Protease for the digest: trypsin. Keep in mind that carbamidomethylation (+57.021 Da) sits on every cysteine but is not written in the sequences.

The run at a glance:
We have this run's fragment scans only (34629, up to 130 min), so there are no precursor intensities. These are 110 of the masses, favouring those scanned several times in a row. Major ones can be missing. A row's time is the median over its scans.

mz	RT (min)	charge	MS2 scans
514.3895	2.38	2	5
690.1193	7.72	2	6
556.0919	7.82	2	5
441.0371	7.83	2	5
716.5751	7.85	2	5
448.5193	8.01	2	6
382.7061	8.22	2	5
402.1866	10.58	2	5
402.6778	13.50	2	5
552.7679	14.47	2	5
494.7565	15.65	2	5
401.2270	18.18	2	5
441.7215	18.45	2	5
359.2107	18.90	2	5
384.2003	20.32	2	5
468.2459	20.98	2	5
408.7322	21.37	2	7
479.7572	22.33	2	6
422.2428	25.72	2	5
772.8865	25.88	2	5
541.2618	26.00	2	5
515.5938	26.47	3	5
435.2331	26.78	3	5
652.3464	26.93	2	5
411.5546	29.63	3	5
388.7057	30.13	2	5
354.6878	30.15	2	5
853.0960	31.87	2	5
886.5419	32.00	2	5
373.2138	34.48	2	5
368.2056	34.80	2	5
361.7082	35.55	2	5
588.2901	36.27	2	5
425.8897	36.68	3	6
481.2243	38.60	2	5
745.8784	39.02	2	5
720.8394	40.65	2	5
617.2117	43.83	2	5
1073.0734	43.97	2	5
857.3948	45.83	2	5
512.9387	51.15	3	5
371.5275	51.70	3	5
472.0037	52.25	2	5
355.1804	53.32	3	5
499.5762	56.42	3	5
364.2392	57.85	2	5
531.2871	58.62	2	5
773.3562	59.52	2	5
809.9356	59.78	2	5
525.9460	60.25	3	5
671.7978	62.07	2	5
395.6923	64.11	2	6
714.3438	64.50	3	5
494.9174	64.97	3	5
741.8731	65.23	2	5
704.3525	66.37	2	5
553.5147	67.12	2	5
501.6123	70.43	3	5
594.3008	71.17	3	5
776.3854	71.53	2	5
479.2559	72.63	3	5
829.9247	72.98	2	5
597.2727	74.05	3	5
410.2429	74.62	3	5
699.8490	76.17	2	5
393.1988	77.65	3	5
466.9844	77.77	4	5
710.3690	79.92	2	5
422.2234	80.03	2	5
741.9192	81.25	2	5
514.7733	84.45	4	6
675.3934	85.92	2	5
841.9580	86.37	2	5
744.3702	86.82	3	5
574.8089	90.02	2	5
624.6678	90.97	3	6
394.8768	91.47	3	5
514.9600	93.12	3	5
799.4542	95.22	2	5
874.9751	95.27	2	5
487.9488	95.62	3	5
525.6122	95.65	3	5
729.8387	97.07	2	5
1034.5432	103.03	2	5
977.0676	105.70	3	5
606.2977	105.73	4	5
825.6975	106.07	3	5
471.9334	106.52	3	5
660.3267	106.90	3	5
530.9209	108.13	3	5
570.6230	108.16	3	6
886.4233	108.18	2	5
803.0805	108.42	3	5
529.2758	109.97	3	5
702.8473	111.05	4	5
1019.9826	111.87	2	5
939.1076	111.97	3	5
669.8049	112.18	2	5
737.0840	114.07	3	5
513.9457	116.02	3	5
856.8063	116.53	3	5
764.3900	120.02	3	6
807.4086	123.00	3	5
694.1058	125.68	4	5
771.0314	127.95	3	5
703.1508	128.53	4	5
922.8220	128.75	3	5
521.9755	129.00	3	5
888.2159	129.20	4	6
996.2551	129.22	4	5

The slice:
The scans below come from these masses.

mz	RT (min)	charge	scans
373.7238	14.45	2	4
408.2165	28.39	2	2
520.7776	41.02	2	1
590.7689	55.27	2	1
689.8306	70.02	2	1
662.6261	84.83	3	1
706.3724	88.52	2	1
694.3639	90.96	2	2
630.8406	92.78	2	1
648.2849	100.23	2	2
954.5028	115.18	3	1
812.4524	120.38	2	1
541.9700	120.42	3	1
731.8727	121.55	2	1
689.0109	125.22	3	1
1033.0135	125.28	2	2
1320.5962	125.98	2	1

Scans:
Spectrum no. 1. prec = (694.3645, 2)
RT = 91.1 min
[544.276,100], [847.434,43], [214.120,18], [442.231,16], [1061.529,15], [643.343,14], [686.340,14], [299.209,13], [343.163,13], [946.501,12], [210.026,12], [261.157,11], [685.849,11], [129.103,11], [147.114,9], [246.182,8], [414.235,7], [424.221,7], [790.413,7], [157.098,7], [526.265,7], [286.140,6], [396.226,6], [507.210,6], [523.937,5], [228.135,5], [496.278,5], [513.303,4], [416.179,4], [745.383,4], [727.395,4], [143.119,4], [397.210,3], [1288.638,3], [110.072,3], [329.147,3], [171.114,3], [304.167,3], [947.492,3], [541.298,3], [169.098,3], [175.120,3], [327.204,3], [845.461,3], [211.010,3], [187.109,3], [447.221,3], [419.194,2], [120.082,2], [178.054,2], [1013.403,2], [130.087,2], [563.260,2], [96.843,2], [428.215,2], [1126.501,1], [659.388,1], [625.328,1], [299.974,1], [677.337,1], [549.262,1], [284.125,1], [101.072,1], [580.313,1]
Fragment ions: 120.082 Imm-F | 129.103 a2 | 130.087 y1-NH3 | 143.119 int. GL-CO | 147.114 y1 | 157.098 b2 | 171.114 int. GL | 187.109 y2-NH3 | 214.120 b3 | 228.135 int. GGL | 261.157 y3 | 284.125 int. PGE | 286.140 int. GLD | 299.209 a4 | 304.167 int. VGF | 327.204 b4 | 343.163 int. GGLD | 414.235 a5 | 419.194 int. DVGF | 424.221 y9²⁺ | 442.231 b5 | 447.221 y5 | 513.303 a6 | 526.265 y6-H2O | 541.298 b6 | 544.276 y6 | 580.313 b7-H2O | 625.328 y7-H2O | 643.343 y7 | 685.849 precursor-NH3²⁺ | 745.383 b8 | 790.413 y8 | 847.434 y9 | 946.501 y10 | 1061.529 y11
Leading candidate: VGGLDVGFVPGEGGK [almost certain]

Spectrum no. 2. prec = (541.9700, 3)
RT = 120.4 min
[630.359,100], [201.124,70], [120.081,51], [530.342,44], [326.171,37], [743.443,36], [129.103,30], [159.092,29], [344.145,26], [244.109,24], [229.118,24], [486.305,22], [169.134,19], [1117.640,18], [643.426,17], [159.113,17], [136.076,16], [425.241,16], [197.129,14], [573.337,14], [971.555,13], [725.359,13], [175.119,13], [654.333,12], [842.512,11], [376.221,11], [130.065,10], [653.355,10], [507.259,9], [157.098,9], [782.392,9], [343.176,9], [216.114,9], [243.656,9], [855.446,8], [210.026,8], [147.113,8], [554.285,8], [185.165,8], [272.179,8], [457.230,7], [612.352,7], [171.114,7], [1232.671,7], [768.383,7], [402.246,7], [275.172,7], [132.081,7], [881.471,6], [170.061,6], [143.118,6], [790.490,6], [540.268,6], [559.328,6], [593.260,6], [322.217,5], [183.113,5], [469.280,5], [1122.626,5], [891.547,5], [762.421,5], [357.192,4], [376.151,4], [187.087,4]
Fragment ions: 143.118 int. LG-CO | 169.134 int. PV-CO | 171.114 int. LG | 175.119 y1 | 197.129 int. PV | 201.124 a2 | 229.118 b2 | 243.656 y4²⁺ | 326.171 int. DLP | 344.145 b3 | 425.241 int. DLPV | 457.230 b4 | 469.280 y4-NH3 | 486.305 y4 | 554.285 b5 | 573.337 y5 | 612.352 y6-H2O | 630.359 y6 | 653.355 b6 | 743.443 y7 | 782.392 b7 | 842.512 y8 | 881.471 b8 | 971.555 y9
Leading candidate: DLDLPVEVLGSPTIR [almost certain]
Probably co-isolated: VGWIADYKDPETFLGVARK [z=4] - 147.113 y1 | 157.098 b2 | 343.176 b3 | 530.342 y5 | 643.426 y6 | 790.490 y7 | 891.547 y8 | 1117.640 y10 | 1232.671 y11

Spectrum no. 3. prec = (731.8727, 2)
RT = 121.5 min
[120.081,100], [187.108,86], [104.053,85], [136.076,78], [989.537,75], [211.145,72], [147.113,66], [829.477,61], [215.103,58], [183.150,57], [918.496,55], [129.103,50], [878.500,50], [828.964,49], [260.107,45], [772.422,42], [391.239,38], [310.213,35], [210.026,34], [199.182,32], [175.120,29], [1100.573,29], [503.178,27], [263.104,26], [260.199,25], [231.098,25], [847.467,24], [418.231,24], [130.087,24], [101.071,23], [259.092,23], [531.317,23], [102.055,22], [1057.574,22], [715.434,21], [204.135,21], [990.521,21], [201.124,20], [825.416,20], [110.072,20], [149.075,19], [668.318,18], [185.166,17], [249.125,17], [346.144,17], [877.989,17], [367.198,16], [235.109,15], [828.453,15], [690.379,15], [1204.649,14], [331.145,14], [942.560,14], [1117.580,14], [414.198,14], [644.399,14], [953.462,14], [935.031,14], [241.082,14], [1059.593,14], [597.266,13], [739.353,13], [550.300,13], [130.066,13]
Fragment ions: 101.071 Imm-Q | 104.053 Imm-M | 129.103 y1-H2O | 130.087 y1-NH3 | 147.113 y1 | 187.108 a2 | 215.103 b2 | 260.199 y2 | 331.145 int. MQA | 346.144 b3 | 391.239 y3 | 550.300 y10-H2O²⁺ | 847.467 y7 | 918.496 y8 | 989.537 y9 | 1100.573 y10-NH3
Leading candidate: DVMQAADDLIMLK [about even] / DVMQAADDLLMLK [about even]
These differ only by I and L, which have the same mass.

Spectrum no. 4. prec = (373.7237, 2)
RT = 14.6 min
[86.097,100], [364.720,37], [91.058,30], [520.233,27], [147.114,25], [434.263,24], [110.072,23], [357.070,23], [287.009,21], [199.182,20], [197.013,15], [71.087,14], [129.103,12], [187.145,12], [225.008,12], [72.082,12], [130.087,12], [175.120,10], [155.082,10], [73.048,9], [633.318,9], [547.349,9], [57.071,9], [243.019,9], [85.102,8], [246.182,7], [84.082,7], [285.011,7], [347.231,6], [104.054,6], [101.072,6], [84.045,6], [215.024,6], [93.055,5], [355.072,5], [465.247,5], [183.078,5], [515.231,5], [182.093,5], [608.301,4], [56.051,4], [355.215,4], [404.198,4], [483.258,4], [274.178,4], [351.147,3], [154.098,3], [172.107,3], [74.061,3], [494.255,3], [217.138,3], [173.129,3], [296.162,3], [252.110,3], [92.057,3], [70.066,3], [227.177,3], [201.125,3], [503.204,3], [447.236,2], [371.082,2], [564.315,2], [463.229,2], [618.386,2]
Fragment ions: 72.082 Imm-V | 74.061 Imm-T | 84.045 Imm-Q-NH3 | 84.082 Imm-K-NH3 | 86.097 Imm-L/I | 101.072 a1 | 129.103 y1-H2O | 130.087 y1-NH3 | 147.114 y1 | 172.107 a2 | 173.129 int. LS-CO | 182.093 b2-H2O | 183.078 b2-NH3 | 201.125 int. LS | 246.182 y2 | 274.178 y5²⁺ | 296.162 b3-NH3 | 347.231 y3 | 364.720 precursor-H2O²⁺ | 434.263 y4 | 483.258 b5-H2O | 547.349 y5 | 618.386 y6
Leading candidate: QALSTVK [almost certain]

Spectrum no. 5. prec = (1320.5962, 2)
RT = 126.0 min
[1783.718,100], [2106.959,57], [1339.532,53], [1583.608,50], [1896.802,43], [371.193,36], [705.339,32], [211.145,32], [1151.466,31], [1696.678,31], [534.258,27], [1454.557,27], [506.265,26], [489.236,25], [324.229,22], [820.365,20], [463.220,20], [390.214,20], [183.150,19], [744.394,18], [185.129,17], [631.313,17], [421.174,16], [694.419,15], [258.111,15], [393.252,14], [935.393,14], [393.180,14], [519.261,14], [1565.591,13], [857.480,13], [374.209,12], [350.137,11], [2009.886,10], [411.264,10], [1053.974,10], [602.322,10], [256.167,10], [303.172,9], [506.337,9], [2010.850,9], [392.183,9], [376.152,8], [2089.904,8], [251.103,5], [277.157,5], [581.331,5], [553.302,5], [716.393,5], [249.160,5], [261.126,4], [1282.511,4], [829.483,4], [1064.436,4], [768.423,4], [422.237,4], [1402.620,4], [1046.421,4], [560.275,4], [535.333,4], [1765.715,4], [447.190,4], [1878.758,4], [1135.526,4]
Fragment ions: 183.150 int. PI-CO | 185.129 b2 | 211.145 int. PI | 256.167 b3 | 258.111 int. AAD | 261.126 int. YP | 324.229 int. PII | 350.137 int. ADY | 371.193 b4 | 374.209 int. YPI | 376.152 int. DYP | 390.214 y3 | 411.264 int. PIIS | 421.174 int. AADY | 447.190 int. ADYP | 489.236 int. DYPI | 506.265 a5 | 519.261 y4 | 534.258 b5 | 631.313 b6 | 705.339 y5 | 744.394 b7 | 820.365 y6 | 829.483 a8 | 857.480 b8 | 935.393 y7 | 1046.421 y8-H2O | 1053.974 y18²⁺ | 1064.436 y8 | 1151.466 y9 | 1282.511 y10 | 1339.532 y11 | 1454.557 y12 | 1565.591 y13-H2O | 1583.608 y13 | 1696.678 y14 | 1765.715 y15-H2O | 1783.718 y15 | 1896.802 y16 | 2009.886 y17 | 2089.904 y18-NH3
Leading candidate: LAADYPIISIEDGMSEDDWEGWK [almost certain]

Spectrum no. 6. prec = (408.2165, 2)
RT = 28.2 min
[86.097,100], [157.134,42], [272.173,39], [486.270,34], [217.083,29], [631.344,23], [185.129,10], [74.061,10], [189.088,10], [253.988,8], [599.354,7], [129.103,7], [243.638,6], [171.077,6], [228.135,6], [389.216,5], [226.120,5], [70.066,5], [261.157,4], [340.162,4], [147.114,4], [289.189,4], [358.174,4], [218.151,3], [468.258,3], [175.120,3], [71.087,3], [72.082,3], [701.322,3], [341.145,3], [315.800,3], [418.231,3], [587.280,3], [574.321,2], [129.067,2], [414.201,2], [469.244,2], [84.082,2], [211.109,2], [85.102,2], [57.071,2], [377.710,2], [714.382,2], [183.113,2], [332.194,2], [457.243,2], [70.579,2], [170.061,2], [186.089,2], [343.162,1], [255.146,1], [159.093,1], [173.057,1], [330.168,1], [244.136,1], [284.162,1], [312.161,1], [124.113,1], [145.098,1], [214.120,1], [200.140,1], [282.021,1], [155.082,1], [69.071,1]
Fragment ions: 70.066 Imm-P | 74.061 a1 | 84.082 Imm-K-NH3 | 86.097 Imm-L/I | 129.067 int. GA | 129.103 y1-H2O | 147.114 y1 | 155.082 int. PG | 186.089 int. AN | 189.088 a2 | 217.083 b2 | 226.120 int. PGA | 243.638 y5²⁺ | 261.157 y2 | 312.161 b3-H2O | 330.168 b3 | 332.194 y3 | 340.162 int. PGAN | 389.216 y4 | 469.244 y5-NH3 | 486.270 y5 | 599.354 y6 | 714.382 y7
Leading candidate: TDLPGANK [almost certain]

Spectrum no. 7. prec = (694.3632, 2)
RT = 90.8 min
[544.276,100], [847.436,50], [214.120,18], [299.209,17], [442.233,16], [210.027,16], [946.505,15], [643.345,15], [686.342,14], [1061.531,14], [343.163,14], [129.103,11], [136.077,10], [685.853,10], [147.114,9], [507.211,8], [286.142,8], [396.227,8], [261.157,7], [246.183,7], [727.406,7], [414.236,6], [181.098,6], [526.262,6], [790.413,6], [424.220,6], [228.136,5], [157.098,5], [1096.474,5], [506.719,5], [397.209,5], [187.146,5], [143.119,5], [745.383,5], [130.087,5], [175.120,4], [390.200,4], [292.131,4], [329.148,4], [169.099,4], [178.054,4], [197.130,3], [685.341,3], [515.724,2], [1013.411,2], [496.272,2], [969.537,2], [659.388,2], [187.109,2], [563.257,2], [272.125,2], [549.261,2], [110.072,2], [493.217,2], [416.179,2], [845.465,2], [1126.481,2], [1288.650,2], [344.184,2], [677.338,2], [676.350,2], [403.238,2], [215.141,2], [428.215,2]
Same precursor as scan 1 and at about the same time. Shared peaks include scan 1's y3, y6, y7, y8, y9, y9²⁺, y10 and y11.
Fragment ions: 129.103 a2 | 130.087 y1-NH3 | 147.114 y1 | 157.098 b2 | 187.109 y2-NH3 | 197.130 int. VP | 214.120 b3 | 228.136 int. GGL | 261.157 y3 | 272.125 int. DVG | 286.142 int. GLD | 343.163 int. GGLD | 390.200 y4 | 403.238 int. VGFV | 414.236 a5 | 424.220 y9²⁺ | 442.233 b5 | 526.262 y6-H2O | 544.276 y6 | 643.345 y7 | 685.853 precursor-NH3²⁺ | 790.413 y8 | 847.436 y9 | 946.505 y10 | 1061.531 y11 | 1288.650 y14
Leading candidate: VGGLDVGFVPGEGGK [almost certain]

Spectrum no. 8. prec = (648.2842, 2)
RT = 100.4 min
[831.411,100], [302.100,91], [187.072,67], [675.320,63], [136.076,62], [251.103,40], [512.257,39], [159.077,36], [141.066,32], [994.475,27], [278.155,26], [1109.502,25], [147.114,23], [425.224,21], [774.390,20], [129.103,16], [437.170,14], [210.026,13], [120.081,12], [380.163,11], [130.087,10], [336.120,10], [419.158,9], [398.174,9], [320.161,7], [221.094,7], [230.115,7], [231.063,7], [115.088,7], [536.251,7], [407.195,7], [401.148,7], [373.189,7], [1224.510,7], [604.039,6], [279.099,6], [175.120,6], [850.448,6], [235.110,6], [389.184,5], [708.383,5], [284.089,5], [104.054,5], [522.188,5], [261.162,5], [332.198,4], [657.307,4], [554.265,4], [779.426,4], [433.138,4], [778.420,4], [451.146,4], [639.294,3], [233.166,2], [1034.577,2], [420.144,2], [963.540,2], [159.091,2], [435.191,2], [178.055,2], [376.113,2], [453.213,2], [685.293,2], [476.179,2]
Fragment ions: 104.054 Imm-M | 120.081 Imm-F | 129.103 y1-H2O | 130.087 y1-NH3 | 136.076 Imm-Y | 147.114 y1 | 159.077 a2 | 187.072 b2 | 221.094 int. YG | 231.063 int. DD | 235.110 int. SF | 251.103 int. YS | 278.155 y2 | 279.099 int. DY | 284.089 b3-H2O | 302.100 b3 | 320.161 int. YGV | 336.120 int. DYG | 380.163 int. YSF-H2O | 398.174 int. YSF | 407.195 int. GVYS | 425.224 y3 | 435.191 int. DYGV | 451.146 int. DDYG | 512.257 y4 | 522.188 b5 | 657.307 y5-H2O | 675.320 y5 | 774.390 y6 | 831.411 y7 | 994.475 y8 | 1109.502 y9
Leading candidate: ADDYGVYSFMK [almost certain]

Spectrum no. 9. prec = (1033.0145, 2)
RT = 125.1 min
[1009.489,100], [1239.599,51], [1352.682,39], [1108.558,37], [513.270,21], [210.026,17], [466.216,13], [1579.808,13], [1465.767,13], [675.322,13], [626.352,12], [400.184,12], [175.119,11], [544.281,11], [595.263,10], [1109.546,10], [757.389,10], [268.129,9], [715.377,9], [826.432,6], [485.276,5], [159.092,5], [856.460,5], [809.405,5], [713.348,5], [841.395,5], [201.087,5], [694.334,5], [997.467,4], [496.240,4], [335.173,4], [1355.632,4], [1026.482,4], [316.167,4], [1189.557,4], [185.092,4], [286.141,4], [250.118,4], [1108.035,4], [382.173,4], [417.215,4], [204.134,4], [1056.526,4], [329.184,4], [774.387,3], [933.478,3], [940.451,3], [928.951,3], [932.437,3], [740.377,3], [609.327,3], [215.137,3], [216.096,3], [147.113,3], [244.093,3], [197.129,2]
Fragment ions: 147.113 y1 | 185.092 int. PS | 197.129 int. VP | 201.087 b2 | 204.134 y2 | 216.096 int. TN | 268.129 int. PST-H2O | 286.141 int. PST | 316.167 int. PAF | 329.184 int. TNL | 335.173 y3 | 400.184 int. PSTN | 466.216 y4 | 496.240 y9-H2O²⁺ | 513.270 int. PSTNL | 544.281 int. PAFVE | 595.263 y5 | 626.352 int. PSTNLL | 675.322 int. PAFVEM | 694.334 y6 | 713.348 b7 | 809.405 b8-NH3 | 826.432 b8 | 841.395 y7 | 940.451 b9-NH3 | 1009.489 y9 | 1108.558 y10 | 1239.599 y11 | 1352.682 y12 | 1465.767 y13 | 1579.808 y14
Leading candidate: AEPSTNLLMVPAFVEMMGK [almost certain]

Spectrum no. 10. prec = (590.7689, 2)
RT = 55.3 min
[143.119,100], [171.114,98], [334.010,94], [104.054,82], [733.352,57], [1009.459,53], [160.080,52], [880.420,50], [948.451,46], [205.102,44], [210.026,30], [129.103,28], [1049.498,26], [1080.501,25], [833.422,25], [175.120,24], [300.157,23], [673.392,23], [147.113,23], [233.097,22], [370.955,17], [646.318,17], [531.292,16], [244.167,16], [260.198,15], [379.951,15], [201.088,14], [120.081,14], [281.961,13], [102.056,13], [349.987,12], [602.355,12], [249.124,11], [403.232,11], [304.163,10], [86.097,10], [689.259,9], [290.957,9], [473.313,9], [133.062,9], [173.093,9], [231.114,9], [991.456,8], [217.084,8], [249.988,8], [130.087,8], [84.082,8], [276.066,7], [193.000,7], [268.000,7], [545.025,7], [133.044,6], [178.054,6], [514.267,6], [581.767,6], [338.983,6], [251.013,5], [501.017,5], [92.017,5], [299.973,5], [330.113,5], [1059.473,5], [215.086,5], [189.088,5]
Fragment ions: 84.082 Imm-K-NH3 | 86.097 Imm-L/I | 102.056 Imm-E | 104.054 Imm-M | 129.103 y1-H2O | 130.087 y1-NH3 | 133.044 Imm-C(cam) | 147.113 y1 | 205.102 a2 | 215.086 b2-H2O | 233.097 b2 | 260.198 y2 | 330.113 b3-H2O | 473.313 y4 | 581.767 precursor-H2O²⁺ | 602.355 y5 | 673.392 y6 | 833.422 y7 | 948.451 y8 | 1049.498 y9
Leading candidate: MTDCAENVLK [almost certain]
Probably co-isolated: VAEFSDQVER [z=2] - 171.114 b2 | 175.120 y1 | 300.157 b3 | 304.163 y2 | 403.232 y3 | 531.292 y4 | 646.318 y5 | 733.352 y6 | 880.420 y7 | 1009.459 y8 | 1080.501 y9

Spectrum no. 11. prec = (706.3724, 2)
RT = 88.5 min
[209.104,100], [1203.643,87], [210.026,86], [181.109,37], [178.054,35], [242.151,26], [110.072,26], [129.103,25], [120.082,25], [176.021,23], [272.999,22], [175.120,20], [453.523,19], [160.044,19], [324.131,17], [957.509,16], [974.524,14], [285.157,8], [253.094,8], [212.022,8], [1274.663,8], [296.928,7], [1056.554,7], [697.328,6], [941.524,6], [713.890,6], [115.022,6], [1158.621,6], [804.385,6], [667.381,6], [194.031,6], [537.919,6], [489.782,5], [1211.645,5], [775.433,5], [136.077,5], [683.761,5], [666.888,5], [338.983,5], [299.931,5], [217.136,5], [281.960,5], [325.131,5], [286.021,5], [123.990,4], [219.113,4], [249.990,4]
Fragment ions: 110.072 Imm-H | 175.120 y1 | 181.109 a2 | 209.104 b2 | 775.433 y7 | 1203.643 y11 | 1274.663 y12
Leading candidate: HAPSMLTSDIALR [highly likely]

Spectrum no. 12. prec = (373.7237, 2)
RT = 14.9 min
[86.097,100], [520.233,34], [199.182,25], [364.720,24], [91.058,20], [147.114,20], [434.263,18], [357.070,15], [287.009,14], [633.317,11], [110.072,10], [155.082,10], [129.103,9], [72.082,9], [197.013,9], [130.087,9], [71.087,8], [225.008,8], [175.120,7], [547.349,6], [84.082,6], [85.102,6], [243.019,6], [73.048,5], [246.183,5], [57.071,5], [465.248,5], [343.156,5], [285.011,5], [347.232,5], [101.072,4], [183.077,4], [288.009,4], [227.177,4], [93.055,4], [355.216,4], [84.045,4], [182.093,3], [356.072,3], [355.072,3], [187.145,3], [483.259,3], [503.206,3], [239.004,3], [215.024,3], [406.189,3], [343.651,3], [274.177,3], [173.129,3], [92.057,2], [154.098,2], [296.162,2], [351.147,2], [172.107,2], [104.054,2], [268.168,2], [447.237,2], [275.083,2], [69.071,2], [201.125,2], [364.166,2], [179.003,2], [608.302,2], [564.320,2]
Same precursor as scan 4 and at about the same time. Shared peaks include that scan's y1, y2, y3, y4, y5 and y5²⁺.
Fragment ions: 72.082 Imm-V | 84.045 Imm-Q-NH3 | 84.082 Imm-K-NH3 | 86.097 Imm-L/I | 101.072 a1 | 129.103 y1-H2O | 130.087 y1-NH3 | 147.114 y1 | 172.107 a2 | 173.129 int. LS-CO | 182.093 b2-H2O | 183.077 b2-NH3 | 201.125 int. LS | 246.183 y2 | 274.177 y5²⁺ | 296.162 b3-NH3 | 347.232 y3 | 364.720 precursor-H2O²⁺ | 434.263 y4 | 483.259 b5-H2O | 547.349 y5
Leading candidate: QALSTVK [almost certain]

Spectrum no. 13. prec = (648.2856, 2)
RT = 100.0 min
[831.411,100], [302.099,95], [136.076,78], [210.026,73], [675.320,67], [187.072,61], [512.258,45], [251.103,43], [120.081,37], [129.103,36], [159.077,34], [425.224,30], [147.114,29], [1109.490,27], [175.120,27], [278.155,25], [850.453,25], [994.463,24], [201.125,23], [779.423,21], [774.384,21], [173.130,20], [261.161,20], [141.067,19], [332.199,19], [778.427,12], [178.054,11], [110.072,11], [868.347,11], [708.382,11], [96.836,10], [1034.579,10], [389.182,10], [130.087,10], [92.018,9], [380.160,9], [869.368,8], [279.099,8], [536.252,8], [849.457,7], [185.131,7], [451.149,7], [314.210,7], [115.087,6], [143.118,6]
The same precursor as scan 8 and at about the same time. Shared peaks include scan 8's y2, y3, y4, y5, y6, y7, y8 and y9.
Fragment ions: 120.081 Imm-F | 129.103 y1-H2O | 130.087 y1-NH3 | 136.076 Imm-Y | 147.114 y1 | 159.077 a2 | 187.072 b2 | 251.103 int. YS | 278.155 y2 | 279.099 int. DY | 302.099 b3 | 425.224 y3 | 451.149 int. DDYG | 512.258 y4 | 675.320 y5 | 774.384 y6 | 831.411 y7 | 994.463 y8 | 1109.490 y9
Leading candidate: ADDYGVYSFMK [almost certain]

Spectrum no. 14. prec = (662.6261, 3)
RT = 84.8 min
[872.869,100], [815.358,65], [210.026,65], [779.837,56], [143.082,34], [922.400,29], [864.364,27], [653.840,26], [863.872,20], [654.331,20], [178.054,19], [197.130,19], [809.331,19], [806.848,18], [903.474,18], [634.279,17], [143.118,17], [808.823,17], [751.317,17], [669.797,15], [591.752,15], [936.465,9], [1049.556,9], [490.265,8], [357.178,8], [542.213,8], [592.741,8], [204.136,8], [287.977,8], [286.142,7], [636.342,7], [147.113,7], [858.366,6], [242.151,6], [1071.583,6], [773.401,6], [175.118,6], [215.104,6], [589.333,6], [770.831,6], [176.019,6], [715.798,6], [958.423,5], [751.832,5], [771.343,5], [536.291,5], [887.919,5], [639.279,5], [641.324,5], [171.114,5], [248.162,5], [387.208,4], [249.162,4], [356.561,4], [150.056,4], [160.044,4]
Fragment ions: 143.082 b2 | 143.118 int. AV-CO | 147.113 y1 | 171.114 int. AV | 204.136 y2 | 215.104 int. VD | 242.151 b3 | 286.142 int. AVD | 357.178 b4 | 490.265 y5 | 589.333 y6 | 634.279 y11²⁺ | 669.797 y12²⁺ | 770.831 y14-H2O²⁺ | 779.837 y14²⁺ | 806.848 y15-NH3²⁺ | 815.358 y15²⁺ | 863.872 y16-H2O²⁺ | 864.364 y16-NH3²⁺ | 872.869 y16²⁺ | 903.474 y8 | 922.400 y17²⁺
Leading candidate: AAVDAGYAPNDWQVGQTGK, carrying a calcium ion in place of two protons (+37.947 Da) at an undetermined site [highly likely]

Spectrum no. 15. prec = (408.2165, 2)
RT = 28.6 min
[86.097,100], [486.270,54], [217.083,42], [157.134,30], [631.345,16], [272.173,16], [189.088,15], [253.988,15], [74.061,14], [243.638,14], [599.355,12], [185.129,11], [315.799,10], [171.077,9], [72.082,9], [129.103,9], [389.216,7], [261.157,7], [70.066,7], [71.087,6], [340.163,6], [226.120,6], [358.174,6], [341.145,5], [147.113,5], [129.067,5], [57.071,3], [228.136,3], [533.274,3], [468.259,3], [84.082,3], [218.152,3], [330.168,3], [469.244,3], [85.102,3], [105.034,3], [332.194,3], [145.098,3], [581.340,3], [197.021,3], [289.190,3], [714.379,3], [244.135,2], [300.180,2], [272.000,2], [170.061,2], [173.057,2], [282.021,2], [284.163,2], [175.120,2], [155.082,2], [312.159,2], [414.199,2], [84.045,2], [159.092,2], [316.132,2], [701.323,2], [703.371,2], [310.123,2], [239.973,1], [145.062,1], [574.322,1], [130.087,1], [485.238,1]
The same precursor as scan 6 and at about the same time. Shared peaks include that scan's y1, y2, y3, y4, y5, y5²⁺, y6 and y7.
Fragment ions: 70.066 Imm-P | 74.061 a1 | 84.082 Imm-K-NH3 | 86.097 Imm-L/I | 129.067 int. GA | 129.103 y1-H2O | 130.087 y1-NH3 | 147.113 y1 | 155.082 int. PG | 189.088 a2 | 217.083 b2 | 226.120 int. PGA | 243.638 y5²⁺ | 261.157 y2 | 300.180 y6²⁺ | 312.159 b3-H2O | 330.168 b3 | 332.194 y3 | 340.163 int. PGAN | 389.216 y4 | 469.244 y5-NH3 | 486.270 y5 | 599.355 y6 | 714.379 y7
Leading candidate: TDLPGANK [almost certain]

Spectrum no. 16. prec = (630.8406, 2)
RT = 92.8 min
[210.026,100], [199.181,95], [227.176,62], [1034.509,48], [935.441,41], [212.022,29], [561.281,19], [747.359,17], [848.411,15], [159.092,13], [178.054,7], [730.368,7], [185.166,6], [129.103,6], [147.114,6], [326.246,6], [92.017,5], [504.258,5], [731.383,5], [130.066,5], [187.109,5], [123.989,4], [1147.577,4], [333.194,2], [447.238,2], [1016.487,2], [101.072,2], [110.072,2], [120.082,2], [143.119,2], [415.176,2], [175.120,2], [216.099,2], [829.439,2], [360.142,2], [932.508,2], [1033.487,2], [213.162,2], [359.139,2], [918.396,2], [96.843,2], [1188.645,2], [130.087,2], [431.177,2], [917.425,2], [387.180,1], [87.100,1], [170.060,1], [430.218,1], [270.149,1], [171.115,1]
Fragment ions: 129.103 y1-H2O | 130.087 y1-NH3 | 147.114 y1 | 159.092 Imm-W | 185.166 int. IV-CO | 187.109 int. VS | 199.181 a2 | 213.162 int. IV | 227.176 b2 | 326.246 b3 | 333.194 y2 | 415.176 int. WGGN | 447.238 y3 | 504.258 y4 | 561.281 y5 | 747.359 y6 | 848.411 y7 | 917.425 y8-H2O | 935.441 y8 | 1034.509 y9
Leading candidate: LIVSTWGGNWK [almost certain]

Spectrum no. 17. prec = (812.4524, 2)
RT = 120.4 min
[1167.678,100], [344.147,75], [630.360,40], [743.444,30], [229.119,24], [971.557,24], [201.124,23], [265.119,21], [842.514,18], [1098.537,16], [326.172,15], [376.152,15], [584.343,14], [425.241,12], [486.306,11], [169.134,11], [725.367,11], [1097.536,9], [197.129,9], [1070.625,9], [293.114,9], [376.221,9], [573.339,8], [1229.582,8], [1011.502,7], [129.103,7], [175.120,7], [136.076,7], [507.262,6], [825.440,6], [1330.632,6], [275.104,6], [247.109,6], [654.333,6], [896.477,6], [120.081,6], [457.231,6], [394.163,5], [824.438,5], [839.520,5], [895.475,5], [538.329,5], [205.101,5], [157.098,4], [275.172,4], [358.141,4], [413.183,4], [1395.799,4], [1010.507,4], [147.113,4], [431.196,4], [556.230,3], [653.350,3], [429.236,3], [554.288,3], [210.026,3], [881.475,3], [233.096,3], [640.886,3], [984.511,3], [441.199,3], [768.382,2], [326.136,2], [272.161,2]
The same neutral mass as scan 2, at another charge and at about the same time. Recurring here: that scan's b6, y1, y4, y5, y6, y7, y8 and y9.
Fragment ions: 169.134 int. PV-CO | 175.120 y1 | 197.129 int. PV | 201.124 a2 | 229.119 b2 | 326.136 b3-H2O | 326.172 int. DLP | 344.147 b3 | 425.241 int. DLPV | 429.236 a4 | 457.231 b4 | 486.306 y4 | 538.329 int. PVEVL | 554.288 b5 | 573.339 y5 | 584.343 y11²⁺ | 630.360 y6 | 640.886 y12²⁺ | 653.350 b6 | 743.444 y7 | 842.514 y8 | 971.557 y9 | 1070.625 y10 | 1167.678 y11 | 1395.799 y13
Leading candidate: DLDLPVEVLGSPTIR [almost certain]
Probably co-isolated: EYTMSDAVAFMTGAK [z=2] - 147.113 y1 | 275.172 y3 | 293.114 b2 | 376.221 y4 | 394.163 b3 | 507.262 y5 | 654.333 y6 | 725.367 y7 | 824.438 y8 | 895.475 y9 | 1010.507 y10 | 1097.536 y11

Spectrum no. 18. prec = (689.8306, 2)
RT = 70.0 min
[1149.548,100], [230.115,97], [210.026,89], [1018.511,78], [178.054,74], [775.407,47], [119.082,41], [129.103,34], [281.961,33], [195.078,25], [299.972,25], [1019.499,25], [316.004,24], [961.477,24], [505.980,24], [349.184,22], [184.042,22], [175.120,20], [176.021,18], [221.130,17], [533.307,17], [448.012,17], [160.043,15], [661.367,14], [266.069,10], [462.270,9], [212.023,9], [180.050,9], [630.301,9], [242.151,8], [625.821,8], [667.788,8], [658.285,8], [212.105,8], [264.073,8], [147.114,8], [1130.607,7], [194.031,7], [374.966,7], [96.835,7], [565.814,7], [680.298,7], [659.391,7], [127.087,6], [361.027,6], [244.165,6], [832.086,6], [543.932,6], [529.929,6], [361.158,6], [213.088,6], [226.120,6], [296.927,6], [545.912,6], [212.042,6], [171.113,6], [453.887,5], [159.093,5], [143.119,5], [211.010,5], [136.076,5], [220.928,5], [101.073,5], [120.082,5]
Fragment ions: 101.073 Imm-Q | 159.093 Imm-W | 175.120 y1 | 212.105 b2-H2O | 213.088 b2-NH3 | 230.115 b2 | 349.184 y3 | 361.158 b3 | 462.270 y4 | 533.307 y5 | 630.301 y11-H2O²⁺ | 661.367 y6 | 775.407 y7 | 1018.511 y9 | 1149.548 y10
Leading candidate: TQMGWNQALSSR [almost certain]

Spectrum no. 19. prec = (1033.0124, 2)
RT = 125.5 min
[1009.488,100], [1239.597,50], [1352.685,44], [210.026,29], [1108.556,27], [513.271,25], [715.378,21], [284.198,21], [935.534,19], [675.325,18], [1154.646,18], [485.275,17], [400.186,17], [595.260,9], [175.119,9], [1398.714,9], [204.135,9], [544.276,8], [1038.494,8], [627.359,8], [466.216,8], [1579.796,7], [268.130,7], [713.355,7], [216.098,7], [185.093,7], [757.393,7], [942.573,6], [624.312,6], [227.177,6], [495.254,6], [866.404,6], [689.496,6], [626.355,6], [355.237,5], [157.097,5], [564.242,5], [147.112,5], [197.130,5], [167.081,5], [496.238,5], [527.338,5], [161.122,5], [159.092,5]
Same precursor as scan 9 and at about the same time. Shared peaks include that scan's y2, y4, y5, y9, y10, y11, y12 and y14.
Fragment ions: 147.112 y1 | 157.097 int. PS-CO | 167.081 int. PS-H2O | 185.093 int. PS | 197.130 int. VP | 204.135 y2 | 216.098 int. TN | 227.177 int. LL | 400.186 int. PSTN | 466.216 y4 | 496.238 y9-H2O²⁺ | 513.271 int. PSTNL | 544.276 int. PAFVE | 595.260 y5 | 626.355 int. PSTNLL | 713.355 b7 | 1009.488 y9 | 1108.556 y10 | 1239.597 y11 | 1352.685 y12 | 1579.796 y14
Leading candidate: AEPSTNLLMVPAFVEMMGK [almost certain]

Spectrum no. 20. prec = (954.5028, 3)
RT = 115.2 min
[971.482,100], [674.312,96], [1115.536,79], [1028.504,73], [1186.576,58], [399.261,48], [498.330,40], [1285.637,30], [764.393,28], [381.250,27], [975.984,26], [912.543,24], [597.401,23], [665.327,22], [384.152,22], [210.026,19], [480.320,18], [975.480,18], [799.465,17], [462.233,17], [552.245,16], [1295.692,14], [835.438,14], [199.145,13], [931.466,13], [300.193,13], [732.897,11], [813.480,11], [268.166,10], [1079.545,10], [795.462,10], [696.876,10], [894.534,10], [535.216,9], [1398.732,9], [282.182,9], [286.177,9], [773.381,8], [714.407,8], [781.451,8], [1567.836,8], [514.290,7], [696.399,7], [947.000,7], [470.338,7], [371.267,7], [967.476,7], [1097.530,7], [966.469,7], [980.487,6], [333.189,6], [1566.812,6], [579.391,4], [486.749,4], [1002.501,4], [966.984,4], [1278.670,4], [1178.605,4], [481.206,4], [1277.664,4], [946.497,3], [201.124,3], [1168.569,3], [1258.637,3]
Fragment ions: 199.145 b2 | 201.124 int. SL | 268.166 b3-H2O | 282.182 int. PAL | 286.177 b3 | 300.193 int. VSL | 333.189 y3 | 371.267 a4 | 381.250 b4-H2O | 384.152 int. PGDN | 399.261 b4 | 462.233 y4 | 470.338 a5 | 480.320 b5-H2O | 481.206 int. PGDNP | 498.330 b5 | 552.245 int. PGDNPA | 579.391 b6-H2O | 597.401 b6 | 674.312 y6 | 773.381 y7 | 781.451 b8-H2O | 799.465 b8 | 894.534 b9-H2O | 912.543 b9 | 971.482 y9 | 975.480 y20²⁺ | 975.984 y20²⁺ 13C | 1028.504 y10 | 1097.530 y11-H2O | 1115.536 y11 | 1168.569 y12-H2O | 1186.576 y12 | 1278.670 b13-NH3 | 1285.637 y13 | 1295.692 b13 | 1398.732 y14 | 1566.812 y16
Leading candidate: VVSLVVSDIPGDNPALVASGPTVPDEASR [almost certain]

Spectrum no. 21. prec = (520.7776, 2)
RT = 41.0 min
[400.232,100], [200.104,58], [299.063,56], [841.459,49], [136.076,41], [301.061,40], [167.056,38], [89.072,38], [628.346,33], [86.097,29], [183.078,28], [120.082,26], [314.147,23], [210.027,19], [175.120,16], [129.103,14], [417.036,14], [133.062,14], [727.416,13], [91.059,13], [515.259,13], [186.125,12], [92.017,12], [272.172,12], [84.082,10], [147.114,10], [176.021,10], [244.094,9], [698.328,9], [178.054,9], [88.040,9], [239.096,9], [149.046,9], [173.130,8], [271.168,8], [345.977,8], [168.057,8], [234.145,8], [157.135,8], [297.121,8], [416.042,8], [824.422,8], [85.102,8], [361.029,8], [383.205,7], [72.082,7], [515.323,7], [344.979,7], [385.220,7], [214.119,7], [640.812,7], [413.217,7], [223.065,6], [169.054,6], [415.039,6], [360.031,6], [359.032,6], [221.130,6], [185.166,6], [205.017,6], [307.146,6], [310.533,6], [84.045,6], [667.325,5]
Fragment ions: 72.082 Imm-V | 84.045 Imm-Q-NH3 | 86.097 Imm-L/I | 88.040 Imm-D | 175.120 y1 | 183.078 b2-NH3 | 200.104 b2 | 297.121 b3-NH3 | 314.147 b3 | 383.205 y3-NH3 | 385.220 a4 | 400.232 y3 | 413.217 b4 | 515.259 y4 | 628.346 y5 | 727.416 y6 | 841.459 y7
Leading candidate: AQNVLDPQR [almost certain]

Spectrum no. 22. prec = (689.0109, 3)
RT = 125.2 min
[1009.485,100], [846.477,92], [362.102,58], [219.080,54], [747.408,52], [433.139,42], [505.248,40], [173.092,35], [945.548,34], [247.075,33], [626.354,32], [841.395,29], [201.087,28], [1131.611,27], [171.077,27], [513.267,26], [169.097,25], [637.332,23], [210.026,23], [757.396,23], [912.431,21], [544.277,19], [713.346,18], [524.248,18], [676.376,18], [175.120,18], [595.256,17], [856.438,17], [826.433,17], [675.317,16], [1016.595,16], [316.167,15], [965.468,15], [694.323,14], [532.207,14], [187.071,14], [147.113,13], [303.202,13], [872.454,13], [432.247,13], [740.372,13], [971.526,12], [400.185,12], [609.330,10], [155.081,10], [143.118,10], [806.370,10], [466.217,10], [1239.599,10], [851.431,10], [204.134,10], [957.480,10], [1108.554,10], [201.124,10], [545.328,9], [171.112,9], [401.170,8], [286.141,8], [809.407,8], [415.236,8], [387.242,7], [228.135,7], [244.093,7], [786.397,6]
Same neutral mass as scan 19, in a different charge state and at about the same time. The peaks in common include scan 19's b7, y1, y2, y4, y5, y9, y10 and y11.
Fragment ions: 147.113 y1 | 173.092 a2 | 201.087 b2 | 204.134 y2 | 286.141 int. PST | 316.167 int. PAF | 400.185 int. PSTN | 415.236 int. VPAF | 466.217 y4 | 505.248 y9²⁺ | 513.267 int. PSTNL | 544.277 int. PAFVE | 595.256 y5 | 626.354 int. PSTNLL | 675.317 int. PAFVEM | 694.323 y6 | 713.346 b7 | 809.407 b8-NH3 | 826.433 b8 | 841.395 y7 | 912.431 y8 | 957.480 b9 | 1009.485 y9 | 1108.554 y10 | 1239.599 y11
Leading candidate: AEPSTNLLMVPAFVEMMGK [almost certain]

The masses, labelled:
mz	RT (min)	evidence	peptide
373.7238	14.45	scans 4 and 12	QALSTVK
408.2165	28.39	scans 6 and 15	TDLPGANK
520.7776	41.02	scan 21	AQNVLDPQR
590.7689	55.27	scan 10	MTDCAENVLK
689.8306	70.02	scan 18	TQMGWNQALSSR
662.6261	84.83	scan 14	AAVDAGYAPNDWQVGQTGK and a calcium ion in place of two protons (+37.947 Da), position not fixed by the fragments
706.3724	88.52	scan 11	HAPSMLTSDIALR
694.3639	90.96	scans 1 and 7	VGGLDVGFVPGEGGK
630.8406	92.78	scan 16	LIVSTWGGNWK
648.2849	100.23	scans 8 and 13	ADDYGVYSFMK
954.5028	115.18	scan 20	VVSLVVSDIPGDNPALVASGPTVPDEASR
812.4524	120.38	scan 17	DLDLPVEVLGSPTIR
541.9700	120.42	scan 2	DLDLPVEVLGSPTIR
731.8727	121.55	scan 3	DVMQAADDLIMLK (I or L uncertain)
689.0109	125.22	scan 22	AEPSTNLLMVPAFVEMMGK
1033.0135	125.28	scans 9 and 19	AEPSTNLLMVPAFVEMMGK
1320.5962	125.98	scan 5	LAADYPIISIEDGMSEDDWEGWK